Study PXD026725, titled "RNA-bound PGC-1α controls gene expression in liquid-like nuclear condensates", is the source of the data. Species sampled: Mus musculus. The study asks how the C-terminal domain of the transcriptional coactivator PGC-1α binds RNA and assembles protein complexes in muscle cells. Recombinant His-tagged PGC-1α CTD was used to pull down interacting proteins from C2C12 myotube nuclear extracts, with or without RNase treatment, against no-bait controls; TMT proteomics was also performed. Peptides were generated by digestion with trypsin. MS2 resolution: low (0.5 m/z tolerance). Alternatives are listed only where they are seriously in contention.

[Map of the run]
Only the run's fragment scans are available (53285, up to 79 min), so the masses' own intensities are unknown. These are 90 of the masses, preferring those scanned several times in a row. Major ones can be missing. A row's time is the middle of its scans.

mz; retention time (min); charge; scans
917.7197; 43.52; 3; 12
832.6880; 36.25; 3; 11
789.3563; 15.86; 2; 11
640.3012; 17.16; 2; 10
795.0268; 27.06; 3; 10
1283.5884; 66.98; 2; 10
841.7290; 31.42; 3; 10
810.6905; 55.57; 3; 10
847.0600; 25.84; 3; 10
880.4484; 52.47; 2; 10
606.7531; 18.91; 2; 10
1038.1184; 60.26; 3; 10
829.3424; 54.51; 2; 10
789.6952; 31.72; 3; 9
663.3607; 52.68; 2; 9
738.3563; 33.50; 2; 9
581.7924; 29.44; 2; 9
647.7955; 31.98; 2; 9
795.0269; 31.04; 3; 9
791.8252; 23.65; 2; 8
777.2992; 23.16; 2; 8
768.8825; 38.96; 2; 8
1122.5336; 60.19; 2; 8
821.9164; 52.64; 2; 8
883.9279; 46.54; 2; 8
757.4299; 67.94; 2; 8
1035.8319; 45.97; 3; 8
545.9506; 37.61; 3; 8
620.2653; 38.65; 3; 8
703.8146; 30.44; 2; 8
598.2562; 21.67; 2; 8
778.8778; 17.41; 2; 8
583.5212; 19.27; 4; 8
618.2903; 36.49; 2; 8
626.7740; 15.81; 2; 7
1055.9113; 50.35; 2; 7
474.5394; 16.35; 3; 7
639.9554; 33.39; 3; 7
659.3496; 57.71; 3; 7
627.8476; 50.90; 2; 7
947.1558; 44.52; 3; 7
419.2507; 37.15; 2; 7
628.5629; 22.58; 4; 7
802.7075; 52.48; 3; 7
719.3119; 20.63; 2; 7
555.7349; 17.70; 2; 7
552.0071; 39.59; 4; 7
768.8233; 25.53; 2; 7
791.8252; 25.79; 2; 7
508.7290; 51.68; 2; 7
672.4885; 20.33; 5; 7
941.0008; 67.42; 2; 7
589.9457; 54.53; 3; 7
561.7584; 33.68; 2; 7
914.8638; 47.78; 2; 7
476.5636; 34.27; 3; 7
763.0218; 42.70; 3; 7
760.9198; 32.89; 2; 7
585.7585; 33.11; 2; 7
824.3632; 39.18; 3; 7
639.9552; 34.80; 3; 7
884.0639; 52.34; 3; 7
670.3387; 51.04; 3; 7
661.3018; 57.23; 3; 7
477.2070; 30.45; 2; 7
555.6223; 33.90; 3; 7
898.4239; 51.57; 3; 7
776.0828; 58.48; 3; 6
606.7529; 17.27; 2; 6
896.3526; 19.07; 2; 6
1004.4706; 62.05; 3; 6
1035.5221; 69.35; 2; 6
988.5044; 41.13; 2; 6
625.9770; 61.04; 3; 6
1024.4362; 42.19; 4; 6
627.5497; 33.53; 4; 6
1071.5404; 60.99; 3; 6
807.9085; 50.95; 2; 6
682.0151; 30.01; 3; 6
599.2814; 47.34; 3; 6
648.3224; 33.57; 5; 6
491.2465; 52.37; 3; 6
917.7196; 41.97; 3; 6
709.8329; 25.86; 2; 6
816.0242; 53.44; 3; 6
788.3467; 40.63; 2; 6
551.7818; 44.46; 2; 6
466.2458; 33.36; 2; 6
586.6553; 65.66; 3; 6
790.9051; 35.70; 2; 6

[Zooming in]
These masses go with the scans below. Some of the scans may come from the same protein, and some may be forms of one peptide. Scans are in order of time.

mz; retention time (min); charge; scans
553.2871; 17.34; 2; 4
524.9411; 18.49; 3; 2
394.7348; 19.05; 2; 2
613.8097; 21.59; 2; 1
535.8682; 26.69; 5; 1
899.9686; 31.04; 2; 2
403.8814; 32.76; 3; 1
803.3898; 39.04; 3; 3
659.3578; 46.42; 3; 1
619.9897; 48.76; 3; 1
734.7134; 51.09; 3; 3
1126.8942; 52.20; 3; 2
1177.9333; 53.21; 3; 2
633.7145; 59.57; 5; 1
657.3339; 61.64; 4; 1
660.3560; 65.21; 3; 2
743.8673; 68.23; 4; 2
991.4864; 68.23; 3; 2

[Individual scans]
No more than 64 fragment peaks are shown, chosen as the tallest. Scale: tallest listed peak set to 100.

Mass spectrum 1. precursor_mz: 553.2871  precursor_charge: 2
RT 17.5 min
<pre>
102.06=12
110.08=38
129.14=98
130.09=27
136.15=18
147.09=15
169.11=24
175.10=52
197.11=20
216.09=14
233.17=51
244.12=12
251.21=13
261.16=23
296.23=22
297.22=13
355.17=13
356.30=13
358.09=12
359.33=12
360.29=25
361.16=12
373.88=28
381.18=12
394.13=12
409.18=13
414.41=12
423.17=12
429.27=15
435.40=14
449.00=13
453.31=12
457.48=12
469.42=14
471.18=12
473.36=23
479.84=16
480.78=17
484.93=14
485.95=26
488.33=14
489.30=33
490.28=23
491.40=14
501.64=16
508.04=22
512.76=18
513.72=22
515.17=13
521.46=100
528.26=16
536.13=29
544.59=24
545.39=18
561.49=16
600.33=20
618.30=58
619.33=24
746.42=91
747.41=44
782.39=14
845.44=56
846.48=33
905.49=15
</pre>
Ranked matches:
  M(ox)LVKEQGER, near certain
Protein: Coronin-1B (Coro1b, Q9WUM3)
Peaks accounted for: 175.10 = y1, 489.30 = y4, 618.30 = y5, 746.42 = y6, 373.88 = y6++, 845.44 = y7, 479.84 = y8++, 261.16 = b2, 360.29 = b3, 488.33 = b4, 233.17 = a2, 600.33 = b5-NH3 or y5-H2O, 544.59 = prec-H2O++, 619.33 = y5 iso1, 747.41 = y6 iso1, 846.48 = y7 iso1

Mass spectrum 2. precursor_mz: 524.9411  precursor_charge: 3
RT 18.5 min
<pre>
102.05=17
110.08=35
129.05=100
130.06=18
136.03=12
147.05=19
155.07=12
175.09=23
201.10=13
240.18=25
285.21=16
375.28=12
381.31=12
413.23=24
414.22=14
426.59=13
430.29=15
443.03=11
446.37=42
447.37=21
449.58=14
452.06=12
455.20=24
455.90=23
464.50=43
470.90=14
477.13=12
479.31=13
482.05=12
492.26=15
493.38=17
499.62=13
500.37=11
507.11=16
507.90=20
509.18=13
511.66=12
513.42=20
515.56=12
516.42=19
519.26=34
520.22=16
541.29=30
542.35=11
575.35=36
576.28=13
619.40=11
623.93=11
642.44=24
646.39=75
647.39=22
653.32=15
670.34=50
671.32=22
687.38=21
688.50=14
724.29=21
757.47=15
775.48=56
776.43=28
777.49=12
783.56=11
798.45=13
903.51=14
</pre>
Ranked matches:
  RQQQEKEAEALSR, near certain
Protein: Partner of Y14 and mago (Pym1, Q8CHP5)
Peaks accounted for: 175.09 = y1, 375.28 = y3, 446.37 = y4, 575.35 = y5, 646.39 = y6, 775.48 = y7, 903.51 = y8, 285.21 = b2, 413.23 = b3, 541.29 = b4, 670.34 = b5, 798.45 = b6, 464.50 = b7++, 653.32 = b5-NH3, 129.05 = a1, 519.26 = prec-H2O+++, 542.35 = b4 iso1, 576.28 = y5 iso1, 647.39 = y6 iso1, 671.32 = b5 iso1, 776.43 = y7 iso1

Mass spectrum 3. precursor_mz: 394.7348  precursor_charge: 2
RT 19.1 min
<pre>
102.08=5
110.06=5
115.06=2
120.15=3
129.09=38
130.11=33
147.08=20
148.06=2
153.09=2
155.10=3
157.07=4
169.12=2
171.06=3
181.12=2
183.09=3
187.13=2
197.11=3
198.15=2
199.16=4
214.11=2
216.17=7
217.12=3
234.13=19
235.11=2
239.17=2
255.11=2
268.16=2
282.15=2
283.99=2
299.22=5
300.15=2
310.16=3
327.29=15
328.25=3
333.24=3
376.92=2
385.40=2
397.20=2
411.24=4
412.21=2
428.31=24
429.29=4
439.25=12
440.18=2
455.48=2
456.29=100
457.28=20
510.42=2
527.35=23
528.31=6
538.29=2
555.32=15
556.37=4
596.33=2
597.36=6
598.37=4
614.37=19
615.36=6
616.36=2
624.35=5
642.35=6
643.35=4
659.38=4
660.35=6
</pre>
Ranked matches:
  RGLEVSK, likely
Protein: Coronin-1B (Coro1b, Q9WUM3), if the peptide is right
Peaks accounted for: 147.08 = y1, 234.13 = y2, 333.24 = y3, 214.11 = b2, 327.29 = b3, 456.29 = b4, 555.32 = b5, 642.35 = b6, 216.17 = y2-H2O, 197.11 = b2-NH3, 310.16 = b3-NH3, 439.25 = b4-NH3, 538.29 = b5-NH3, 624.35 = b6-H2O, 129.09 = a1, 299.22 = a3, 428.31 = a4, 527.35 = a5, 614.37 = y6-H2O or a6, 440.18 = b4-NH3 iso1, 457.28 = b4 iso1, 556.37 = b5 iso1

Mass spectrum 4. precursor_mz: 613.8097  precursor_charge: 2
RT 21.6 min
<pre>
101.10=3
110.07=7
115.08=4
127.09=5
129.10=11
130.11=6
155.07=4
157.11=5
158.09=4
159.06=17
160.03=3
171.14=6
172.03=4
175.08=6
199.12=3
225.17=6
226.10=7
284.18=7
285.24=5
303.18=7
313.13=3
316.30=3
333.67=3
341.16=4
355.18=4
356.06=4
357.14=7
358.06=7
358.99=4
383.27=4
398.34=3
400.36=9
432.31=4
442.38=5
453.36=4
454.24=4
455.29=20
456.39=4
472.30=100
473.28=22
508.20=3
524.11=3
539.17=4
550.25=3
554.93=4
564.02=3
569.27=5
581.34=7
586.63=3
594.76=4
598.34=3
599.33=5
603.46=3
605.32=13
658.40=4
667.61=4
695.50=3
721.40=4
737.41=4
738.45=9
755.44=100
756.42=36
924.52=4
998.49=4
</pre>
Ranked matches:
  RLSDPPEEAGR, near certain
Protein: COX assembly mitochondrial protein 2 homolog (Cmc2, Q8K199)
Peaks accounted for: 175.08 = y1, 303.18 = y3, 432.31 = y4, 755.44 = y7, 357.14 = b3, 472.30 = b4, 569.27 = b5, 924.52 = b8, 157.11 = y1-H2O, 737.41 = y7-H2O, 738.45 = y7-NH3, 455.29 = b4-NH3, 129.10 = a1, 456.39 = b4-NH3 iso1, 473.28 = b4 iso1, 756.42 = y7 iso1

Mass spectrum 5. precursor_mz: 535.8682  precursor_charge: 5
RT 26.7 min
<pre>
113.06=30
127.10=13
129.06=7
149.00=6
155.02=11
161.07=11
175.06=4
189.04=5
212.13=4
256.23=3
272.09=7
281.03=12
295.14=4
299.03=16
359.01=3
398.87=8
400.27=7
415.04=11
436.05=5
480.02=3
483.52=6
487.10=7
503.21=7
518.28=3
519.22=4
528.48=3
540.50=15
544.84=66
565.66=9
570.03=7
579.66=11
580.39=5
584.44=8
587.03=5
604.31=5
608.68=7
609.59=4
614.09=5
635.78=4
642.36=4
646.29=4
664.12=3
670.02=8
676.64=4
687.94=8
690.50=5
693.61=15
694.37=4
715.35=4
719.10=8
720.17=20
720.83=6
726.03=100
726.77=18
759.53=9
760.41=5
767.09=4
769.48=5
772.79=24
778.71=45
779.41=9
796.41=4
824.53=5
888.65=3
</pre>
Ranked matches: unidentified

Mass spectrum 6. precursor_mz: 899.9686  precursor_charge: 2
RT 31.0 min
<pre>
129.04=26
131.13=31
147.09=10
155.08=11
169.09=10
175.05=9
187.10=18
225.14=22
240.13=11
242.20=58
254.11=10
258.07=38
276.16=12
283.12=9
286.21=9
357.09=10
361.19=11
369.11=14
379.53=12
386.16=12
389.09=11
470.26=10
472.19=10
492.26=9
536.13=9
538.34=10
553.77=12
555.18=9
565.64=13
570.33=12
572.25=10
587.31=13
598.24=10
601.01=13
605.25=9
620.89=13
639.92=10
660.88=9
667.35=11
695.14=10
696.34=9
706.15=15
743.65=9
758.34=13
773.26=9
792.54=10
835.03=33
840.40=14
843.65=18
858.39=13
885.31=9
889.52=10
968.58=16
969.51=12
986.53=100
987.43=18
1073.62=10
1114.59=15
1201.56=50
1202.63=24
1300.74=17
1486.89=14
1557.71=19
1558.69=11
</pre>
Ranked matches:
  IQAGEVSQPSREQLEK, near certain
Protein: Partner of Y14 and mago (Pym1, Q8CHP5)
Peaks accounted for: 147.09 = y1, 276.16 = y2, 889.52 = y7, 986.53 = y8, 1114.59 = y9, 1201.56 = y10, 1300.74 = y11, 1486.89 = y13, 1557.71 = y14, 843.65 = y15++, 242.20 = b2, 598.24 = b6, 129.04 = y1-H2O, 258.07 = y2-H2O, 225.14 = b2-NH3, 667.35 = b7-H2O, 570.33 = a6, 987.43 = y8 iso1, 1202.63 = y10 iso1, 1558.69 = y14 iso1

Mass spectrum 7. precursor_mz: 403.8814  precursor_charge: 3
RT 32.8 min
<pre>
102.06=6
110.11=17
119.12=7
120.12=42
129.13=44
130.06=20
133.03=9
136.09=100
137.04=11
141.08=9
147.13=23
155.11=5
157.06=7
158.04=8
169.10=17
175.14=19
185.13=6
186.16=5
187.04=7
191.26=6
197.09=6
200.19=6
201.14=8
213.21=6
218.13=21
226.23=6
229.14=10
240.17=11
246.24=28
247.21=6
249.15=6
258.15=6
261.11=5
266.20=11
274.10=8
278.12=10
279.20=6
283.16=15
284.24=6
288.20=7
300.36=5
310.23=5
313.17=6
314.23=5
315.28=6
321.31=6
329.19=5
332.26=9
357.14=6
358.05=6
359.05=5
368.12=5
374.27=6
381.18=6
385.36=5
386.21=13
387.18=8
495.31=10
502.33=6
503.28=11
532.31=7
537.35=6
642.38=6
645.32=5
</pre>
Ranked matches:
  QQKM(ox)LEAFAK, likely
Protein: Peroxisomal carnitine O-octanoyltransferase (Crot, Q9DC50), if the peptide is right
Peaks accounted for: 147.13 = y1, 218.13 = y2, 283.16 = y5++, 385.36 = b3, 645.32 = b5, 129.13 = y1-H2O, 201.14 = y2-NH3, 240.17 = b2-NH3, 229.14 = a2, 120.12 = F immonium

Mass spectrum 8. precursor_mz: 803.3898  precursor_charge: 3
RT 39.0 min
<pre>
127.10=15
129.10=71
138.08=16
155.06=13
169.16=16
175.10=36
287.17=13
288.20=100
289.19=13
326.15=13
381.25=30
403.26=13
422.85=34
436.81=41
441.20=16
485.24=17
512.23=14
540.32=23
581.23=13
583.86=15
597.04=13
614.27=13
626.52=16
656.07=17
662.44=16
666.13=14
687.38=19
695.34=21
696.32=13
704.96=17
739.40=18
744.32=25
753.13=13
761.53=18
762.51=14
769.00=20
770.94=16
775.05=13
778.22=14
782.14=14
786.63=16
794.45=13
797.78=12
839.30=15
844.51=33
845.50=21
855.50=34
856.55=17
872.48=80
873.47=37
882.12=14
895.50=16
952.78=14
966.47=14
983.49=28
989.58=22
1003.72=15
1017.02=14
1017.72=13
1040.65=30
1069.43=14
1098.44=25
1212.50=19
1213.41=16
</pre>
Ranked matches:
  FRHVFGQPVKNDQC(cam)YEDIR, near certain
Protein: Coronin-1B (Coro1b, Q9WUM3)
Peaks accounted for: 175.10 = y1, 288.20 = y2, 403.26 = y3, 695.34 = y5, 855.50 = y6, 983.49 = y7, 1098.44 = y8, 1212.50 = y9, 441.20 = b3, 540.32 = b4, 687.38 = b5, 744.32 = b6, 872.48 = b7, 436.81 = b7++, 485.24 = b8++, 656.07 = b11++, 1003.72 = b16++, 287.17 = b2-NH3, 856.55 = y6 iso1, 873.47 = b7 iso1, 1213.41 = y9 iso1

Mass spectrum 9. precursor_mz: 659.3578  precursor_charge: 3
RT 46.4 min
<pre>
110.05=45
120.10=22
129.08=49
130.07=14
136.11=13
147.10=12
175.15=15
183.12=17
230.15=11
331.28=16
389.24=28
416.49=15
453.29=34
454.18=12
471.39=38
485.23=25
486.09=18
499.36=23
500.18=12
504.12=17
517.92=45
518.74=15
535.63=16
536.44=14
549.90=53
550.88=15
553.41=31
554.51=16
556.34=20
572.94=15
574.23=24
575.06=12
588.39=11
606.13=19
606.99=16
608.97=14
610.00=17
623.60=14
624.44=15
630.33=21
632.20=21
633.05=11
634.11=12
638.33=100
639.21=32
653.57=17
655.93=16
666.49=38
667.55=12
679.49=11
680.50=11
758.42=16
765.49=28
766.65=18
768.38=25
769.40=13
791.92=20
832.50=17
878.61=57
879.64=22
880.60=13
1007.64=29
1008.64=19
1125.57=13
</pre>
Ranked matches:
  TKTP(ox)GAMEHELVLHQLR, likely
  TKTPGAM(ox)EHELVLHQLR, long shot
Protein: Myosin-1 (Myh1, Q5SX40) (or a close relative)
Peaks accounted for, assuming the first: 175.15 = y1, 553.41 = y4, 666.49 = y5, 765.49 = y6, 878.61 = y7, 1007.64 = y8, 572.94 = y9++, 230.15 = b2, 331.28 = b3, 832.50 = b8, 485.23 = b9++, 549.90 = b10++, 655.93 = b12++, 653.57 = prec-H2O+++, 110.05 = H immonium, 667.55 = y5 iso1, 879.64 = y7 iso1, 1008.64 = y8 iso1

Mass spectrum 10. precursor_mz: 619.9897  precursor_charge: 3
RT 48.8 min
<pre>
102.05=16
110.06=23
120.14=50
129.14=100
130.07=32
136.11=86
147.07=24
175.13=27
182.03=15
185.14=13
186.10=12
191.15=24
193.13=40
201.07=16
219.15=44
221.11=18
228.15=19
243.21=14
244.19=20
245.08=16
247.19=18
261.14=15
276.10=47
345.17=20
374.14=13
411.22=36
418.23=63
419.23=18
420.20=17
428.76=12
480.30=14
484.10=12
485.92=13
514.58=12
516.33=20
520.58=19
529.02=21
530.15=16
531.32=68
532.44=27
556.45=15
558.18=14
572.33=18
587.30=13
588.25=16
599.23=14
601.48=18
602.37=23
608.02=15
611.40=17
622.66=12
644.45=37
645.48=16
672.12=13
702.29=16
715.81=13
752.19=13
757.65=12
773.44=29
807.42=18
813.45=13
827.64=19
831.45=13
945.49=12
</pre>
Ranked matches:
  VKQC(cam)KDYYEILGVSR, near certain
Protein: DnaJ homolog subfamily B member 12 (Dnajb12, Q9QYI4)
Peaks accounted for: 175.13 = y1, 418.23 = y4, 531.32 = y5, 644.45 = y6, 773.44 = y7, 672.12 = y11++, 752.19 = y12++, 228.15 = b2, 516.33 = b4, 244.19 = y2-H2O, 608.02 = y10++ or b9++, 136.11 = Y immonium, 419.23 = y4 iso1, 532.44 = y5 iso1, 645.48 = y6 iso1

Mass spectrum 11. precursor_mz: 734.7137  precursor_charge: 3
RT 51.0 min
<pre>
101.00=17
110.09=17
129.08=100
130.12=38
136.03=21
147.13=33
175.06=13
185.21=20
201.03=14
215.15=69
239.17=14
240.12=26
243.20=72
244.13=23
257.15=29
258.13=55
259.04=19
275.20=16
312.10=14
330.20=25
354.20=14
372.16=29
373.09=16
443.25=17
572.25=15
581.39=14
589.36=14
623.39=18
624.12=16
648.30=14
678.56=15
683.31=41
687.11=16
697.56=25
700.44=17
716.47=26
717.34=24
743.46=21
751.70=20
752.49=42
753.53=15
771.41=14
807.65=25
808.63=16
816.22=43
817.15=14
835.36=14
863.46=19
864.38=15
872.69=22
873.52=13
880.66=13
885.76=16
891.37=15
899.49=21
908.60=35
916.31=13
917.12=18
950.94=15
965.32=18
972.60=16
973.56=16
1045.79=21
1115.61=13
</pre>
Ranked matches: unknown

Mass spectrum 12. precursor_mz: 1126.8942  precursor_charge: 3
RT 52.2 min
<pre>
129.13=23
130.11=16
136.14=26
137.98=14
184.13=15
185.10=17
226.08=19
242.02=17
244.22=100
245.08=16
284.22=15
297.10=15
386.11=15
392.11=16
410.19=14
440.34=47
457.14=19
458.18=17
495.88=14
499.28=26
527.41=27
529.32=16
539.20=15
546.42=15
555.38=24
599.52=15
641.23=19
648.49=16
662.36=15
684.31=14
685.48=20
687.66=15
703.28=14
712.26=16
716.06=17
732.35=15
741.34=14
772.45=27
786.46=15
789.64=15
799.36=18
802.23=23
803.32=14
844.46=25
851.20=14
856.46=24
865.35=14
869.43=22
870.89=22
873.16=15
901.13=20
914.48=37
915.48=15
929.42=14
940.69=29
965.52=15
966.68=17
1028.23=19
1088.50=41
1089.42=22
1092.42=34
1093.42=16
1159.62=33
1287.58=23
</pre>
Ranked matches:
  INKTSSASTSDPAGPSYAAATLQASSAASSASPVPK, very likely
Protein: DNA repair protein XRCC1 (Xrcc1, Q60596)
Peaks accounted for: 244.22 = y2, 440.34 = y4, 527.41 = y5, 685.48 = y7, 772.45 = y8, 914.48 = y10, 1088.50 = y12, 1159.62 = y13, 1287.58 = y14, 457.14 = b4, 1092.42 = b11, 129.13 = y1-H2O, 684.31 = b7-H2O, 136.14 = Y immonium, 915.48 = y10 iso1, 1089.42 = y12 iso1, 1093.42 = b11 iso1

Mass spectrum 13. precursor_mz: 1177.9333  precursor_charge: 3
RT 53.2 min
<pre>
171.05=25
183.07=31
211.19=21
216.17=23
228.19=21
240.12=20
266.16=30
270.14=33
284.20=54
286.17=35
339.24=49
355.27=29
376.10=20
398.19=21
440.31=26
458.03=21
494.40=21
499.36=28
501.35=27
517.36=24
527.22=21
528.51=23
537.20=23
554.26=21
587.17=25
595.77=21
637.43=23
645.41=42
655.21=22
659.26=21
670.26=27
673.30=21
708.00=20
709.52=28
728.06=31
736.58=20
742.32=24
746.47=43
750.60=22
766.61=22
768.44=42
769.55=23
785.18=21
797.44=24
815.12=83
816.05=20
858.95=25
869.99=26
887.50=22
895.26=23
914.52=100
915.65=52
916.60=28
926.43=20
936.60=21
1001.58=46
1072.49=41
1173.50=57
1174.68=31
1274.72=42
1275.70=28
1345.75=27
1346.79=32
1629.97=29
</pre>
Ranked matches:
  LSTPLQTNC(cam)TASESVVQSPSVATTASPATKEQIK, very likely
Protein: Aminoacyl tRNA synthase complex-interacting multifunctional protein 1 (Aimp1, P31230)
Peaks accounted for: 517.36 = y4, 645.41 = y5, 746.47 = y6, 914.52 = y8, 458.03 = y8++, 1001.58 = y9, 501.35 = y9++, 1072.49 = y10, 1274.72 = y12, 1345.75 = y13, 673.30 = y13++, 766.61 = y15++, 815.12 = y16++, 858.95 = y17++, 183.07 = b2-H2O, 284.20 = b3-H2O, 494.40 = b5-H2O, 499.36 = y4-H2O or b9-H2O++, 1173.50 = y23++ or y11, 915.65 = y8 iso1, 1275.70 = y12 iso1

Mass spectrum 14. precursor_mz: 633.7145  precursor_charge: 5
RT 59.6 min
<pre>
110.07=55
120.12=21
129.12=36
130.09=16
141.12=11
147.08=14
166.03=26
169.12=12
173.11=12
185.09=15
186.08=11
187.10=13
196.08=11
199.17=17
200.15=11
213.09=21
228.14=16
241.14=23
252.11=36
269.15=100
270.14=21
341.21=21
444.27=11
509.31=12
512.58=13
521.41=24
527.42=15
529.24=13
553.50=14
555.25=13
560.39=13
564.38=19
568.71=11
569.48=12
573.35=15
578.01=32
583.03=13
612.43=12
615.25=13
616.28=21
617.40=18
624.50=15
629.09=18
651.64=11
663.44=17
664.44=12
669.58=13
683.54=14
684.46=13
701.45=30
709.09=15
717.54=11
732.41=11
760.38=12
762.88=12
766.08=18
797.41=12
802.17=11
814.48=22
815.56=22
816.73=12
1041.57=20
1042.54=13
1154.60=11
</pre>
Ranked matches:
  MHPDLSPHLHTEEC(cam)NVLINLLKEC(cam)HK, near certain
Protein: COX assembly mitochondrial protein 2 homolog (Cmc2, Q8K199)
Peaks accounted for: 147.08 = y1, 444.27 = y3, 573.35 = y4, 701.45 = y5, 814.48 = y6, 1041.57 = y8, 521.41 = y8++, 1154.60 = y9, 578.01 = y9++, 269.15 = b2, 341.21 = b6++, 762.88 = b13++, 129.12 = y1-H2O, 555.25 = y4-H2O, 797.41 = y6-NH3, 760.38 = b7-H2O, 241.14 = a2 or b4++, 110.07 = H immonium, 1042.54 = y8 iso1

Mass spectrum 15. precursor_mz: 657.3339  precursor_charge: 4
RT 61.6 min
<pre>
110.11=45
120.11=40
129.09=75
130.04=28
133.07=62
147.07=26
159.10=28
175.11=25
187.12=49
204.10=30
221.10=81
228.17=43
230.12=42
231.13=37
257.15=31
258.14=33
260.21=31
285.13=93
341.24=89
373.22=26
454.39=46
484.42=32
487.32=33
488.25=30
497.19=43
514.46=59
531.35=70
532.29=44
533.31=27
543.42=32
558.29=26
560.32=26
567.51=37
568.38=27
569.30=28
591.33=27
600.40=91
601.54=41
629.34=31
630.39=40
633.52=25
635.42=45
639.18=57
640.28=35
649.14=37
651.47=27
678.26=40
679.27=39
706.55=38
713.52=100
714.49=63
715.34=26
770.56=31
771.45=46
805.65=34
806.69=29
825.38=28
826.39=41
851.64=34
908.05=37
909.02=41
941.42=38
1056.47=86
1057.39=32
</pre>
Ranked matches:
  M(ox)HPDLSPHLHTEEC(cam)NVLINLLK, near certain
Protein: COX assembly mitochondrial protein 2 homolog (Cmc2, Q8K199)
Peaks accounted for: 147.07 = y1, 260.21 = y2, 373.22 = y3, 487.32 = y4, 600.40 = y5, 713.52 = y6, 285.13 = b2, 497.19 = b4, 591.33 = b10++, 706.55 = b12++, 908.05 = b15++, 129.09 = y1-H2O, 120.11 = a1, 257.15 = a2, 560.32 = y14-H2O+++ or y14-NH3+++, 110.11 = H immonium, 601.54 = y5 iso1

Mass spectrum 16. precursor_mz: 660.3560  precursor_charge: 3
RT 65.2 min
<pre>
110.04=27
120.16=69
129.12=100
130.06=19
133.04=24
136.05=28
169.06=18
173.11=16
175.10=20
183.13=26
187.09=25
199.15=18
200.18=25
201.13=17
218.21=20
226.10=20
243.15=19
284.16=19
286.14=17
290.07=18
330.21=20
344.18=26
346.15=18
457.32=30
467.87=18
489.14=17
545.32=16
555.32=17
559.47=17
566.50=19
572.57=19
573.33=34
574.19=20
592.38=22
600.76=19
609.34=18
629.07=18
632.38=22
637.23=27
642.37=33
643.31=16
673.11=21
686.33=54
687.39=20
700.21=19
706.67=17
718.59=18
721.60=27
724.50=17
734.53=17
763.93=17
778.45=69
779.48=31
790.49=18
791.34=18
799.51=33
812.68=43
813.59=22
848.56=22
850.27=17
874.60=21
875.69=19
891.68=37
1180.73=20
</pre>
Ranked matches:
  TKDDIIIC(cam)EIGEVFKAK, near certain
Protein: Sorting and assembly machinery component 50 homolog (Samm50, Q8BGH2)
Peaks accounted for: 218.21 = y2, 346.15 = y3, 592.38 = y5, 721.60 = y6, 778.45 = y7, 891.68 = y8, 1180.73 = y10, 173.11 = b3++, 573.33 = b5, 686.33 = b6, 799.51 = b7, 129.12 = y1-H2O, 200.18 = y2-H2O, 555.32 = b5-H2O, 120.16 = F immonium, 687.39 = b6 iso1, 779.48 = y7 iso1

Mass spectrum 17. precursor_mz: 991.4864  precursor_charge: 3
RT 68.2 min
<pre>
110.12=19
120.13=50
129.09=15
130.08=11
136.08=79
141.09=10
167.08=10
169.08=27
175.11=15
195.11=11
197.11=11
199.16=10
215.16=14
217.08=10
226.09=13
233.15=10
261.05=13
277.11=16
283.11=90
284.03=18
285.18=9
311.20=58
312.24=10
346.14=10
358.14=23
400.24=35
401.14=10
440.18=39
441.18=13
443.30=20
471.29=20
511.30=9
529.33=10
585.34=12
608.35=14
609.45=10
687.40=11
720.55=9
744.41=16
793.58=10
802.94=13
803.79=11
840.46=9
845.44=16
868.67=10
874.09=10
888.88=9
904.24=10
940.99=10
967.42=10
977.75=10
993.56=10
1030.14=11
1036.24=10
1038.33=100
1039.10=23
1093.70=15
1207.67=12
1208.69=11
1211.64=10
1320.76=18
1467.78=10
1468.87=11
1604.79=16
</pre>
Ranked matches:
  YFEITDEPPYIHFLNTFTSKEPQR, near certain
Protein: Coronin-1B (Coro1b, Q9WUM3)
Peaks accounted for: 175.11 = y1, 400.24 = y3, 529.33 = y4, 744.41 = y6, 845.44 = y7, 1207.67 = y10, 1320.76 = y11, 1467.78 = y12, 1604.79 = y13, 802.94 = y13++, 1038.33 = y17++, 311.20 = b2, 440.18 = b3, 511.30 = y4-H2O, 283.11 = a2, 967.42 = a8, 1093.70 = y9 or y18-H2O++, 110.12 = H immonium, 120.13 = F immonium, 136.08 = Y immonium, 401.14 = y3 iso1, 441.18 = b3 iso1, 1468.87 = y12 iso1

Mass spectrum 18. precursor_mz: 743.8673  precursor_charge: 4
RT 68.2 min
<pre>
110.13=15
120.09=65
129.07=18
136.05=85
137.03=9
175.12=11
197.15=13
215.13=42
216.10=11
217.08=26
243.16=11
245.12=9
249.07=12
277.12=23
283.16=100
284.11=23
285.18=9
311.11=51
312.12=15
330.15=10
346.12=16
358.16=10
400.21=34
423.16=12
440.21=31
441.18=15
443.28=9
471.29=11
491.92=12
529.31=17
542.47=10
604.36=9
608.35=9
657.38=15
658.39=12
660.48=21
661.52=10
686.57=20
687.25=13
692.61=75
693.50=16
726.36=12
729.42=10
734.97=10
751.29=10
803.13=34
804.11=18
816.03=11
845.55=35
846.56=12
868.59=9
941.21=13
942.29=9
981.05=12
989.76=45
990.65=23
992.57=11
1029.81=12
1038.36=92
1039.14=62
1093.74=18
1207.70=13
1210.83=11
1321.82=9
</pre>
Same neutral mass as scan 17, at another charge and at about the same time. Recurring here: that scan's b3, y1, y3, y4, y7, y10, y13++ and y17++.
Ranked matches:
  YFEITDEPPYIHFLNTFTSKEPQR, near certain
Protein: Coronin-1B (Coro1b, Q9WUM3)
Peaks accounted for: 175.12 = y1, 400.21 = y3, 529.31 = y4, 657.38 = y5, 845.55 = y7, 992.57 = y8, 1207.70 = y10, 604.36 = y10++, 803.13 = y13++, 941.21 = y15++, 989.76 = y16++, 1038.36 = y17++, 692.61 = y17+++, 1210.83 = y20++, 311.11 = b2, 440.21 = b3, 751.29 = b6-H2O, 283.16 = a2, 1093.74 = y9 or y18-H2O++, 110.13 = H immonium, 120.09 = F immonium, 136.05 = Y immonium, 846.56 = y7 iso1

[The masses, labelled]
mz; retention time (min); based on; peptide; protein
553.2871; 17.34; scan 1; M(ox)LVKEQGER; Coro1b
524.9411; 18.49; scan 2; RQQQEKEAEALSR; Pym1
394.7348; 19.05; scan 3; RGLEVSK (uncertain); Coro1b, if the peptide is right
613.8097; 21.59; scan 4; RLSDPPEEAGR; Cmc2
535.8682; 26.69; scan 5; unassigned; -
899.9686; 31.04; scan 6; IQAGEVSQPSREQLEK; Pym1
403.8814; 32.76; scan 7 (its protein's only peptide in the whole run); QQKM(ox)LEAFAK (uncertain); Crot, if the peptide is right (rests on one peptide)
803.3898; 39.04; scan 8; FRHVFGQPVKNDQC(cam)YEDIR; Coro1b
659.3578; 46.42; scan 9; TKTP(ox)GAMEHELVLHQLR (site uncertain); Myh1 (or a close relative)
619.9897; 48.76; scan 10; VKQC(cam)KDYYEILGVSR; Dnajb12
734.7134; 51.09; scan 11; unassigned; -
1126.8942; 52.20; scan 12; INKTSSASTSDPAGPSYAAATLQASSAASSASPVPK; Xrcc1
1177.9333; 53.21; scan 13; LSTPLQTNC(cam)TASESVVQSPSVATTASPATKEQIK; Aimp1
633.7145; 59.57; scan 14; MHPDLSPHLHTEEC(cam)NVLINLLKEC(cam)HK; Cmc2
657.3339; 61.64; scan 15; M(ox)HPDLSPHLHTEEC(cam)NVLINLLK; Cmc2
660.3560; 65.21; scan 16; TKDDIIIC(cam)EIGEVFKAK; Samm50
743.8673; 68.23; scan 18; YFEITDEPPYIHFLNTFTSKEPQR; Coro1b
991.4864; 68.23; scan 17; YFEITDEPPYIHFLNTFTSKEPQR; Coro1b

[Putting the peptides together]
- Scans 1, 8, 17 and 18: 3 peptides of Coronin-1B (Coro1b, Q9WUM3). These scans cover residues 12-30, 294-317 and 460-468 of its 484 residues. Scan 3 may belong here too.
- Scans 2 and 6: 2 peptides of Partner of Y14 and mago (Pym1, Q8CHP5). These scans cover residues 98-110 and 170-185 of its 203 residues.
- Scans 4, 14 and 15: 3 peptides of COX assembly mitochondrial protein 2 homolog (Cmc2, Q8K199). These scans cover residues 1-26 and 69-79 of its 79 residues.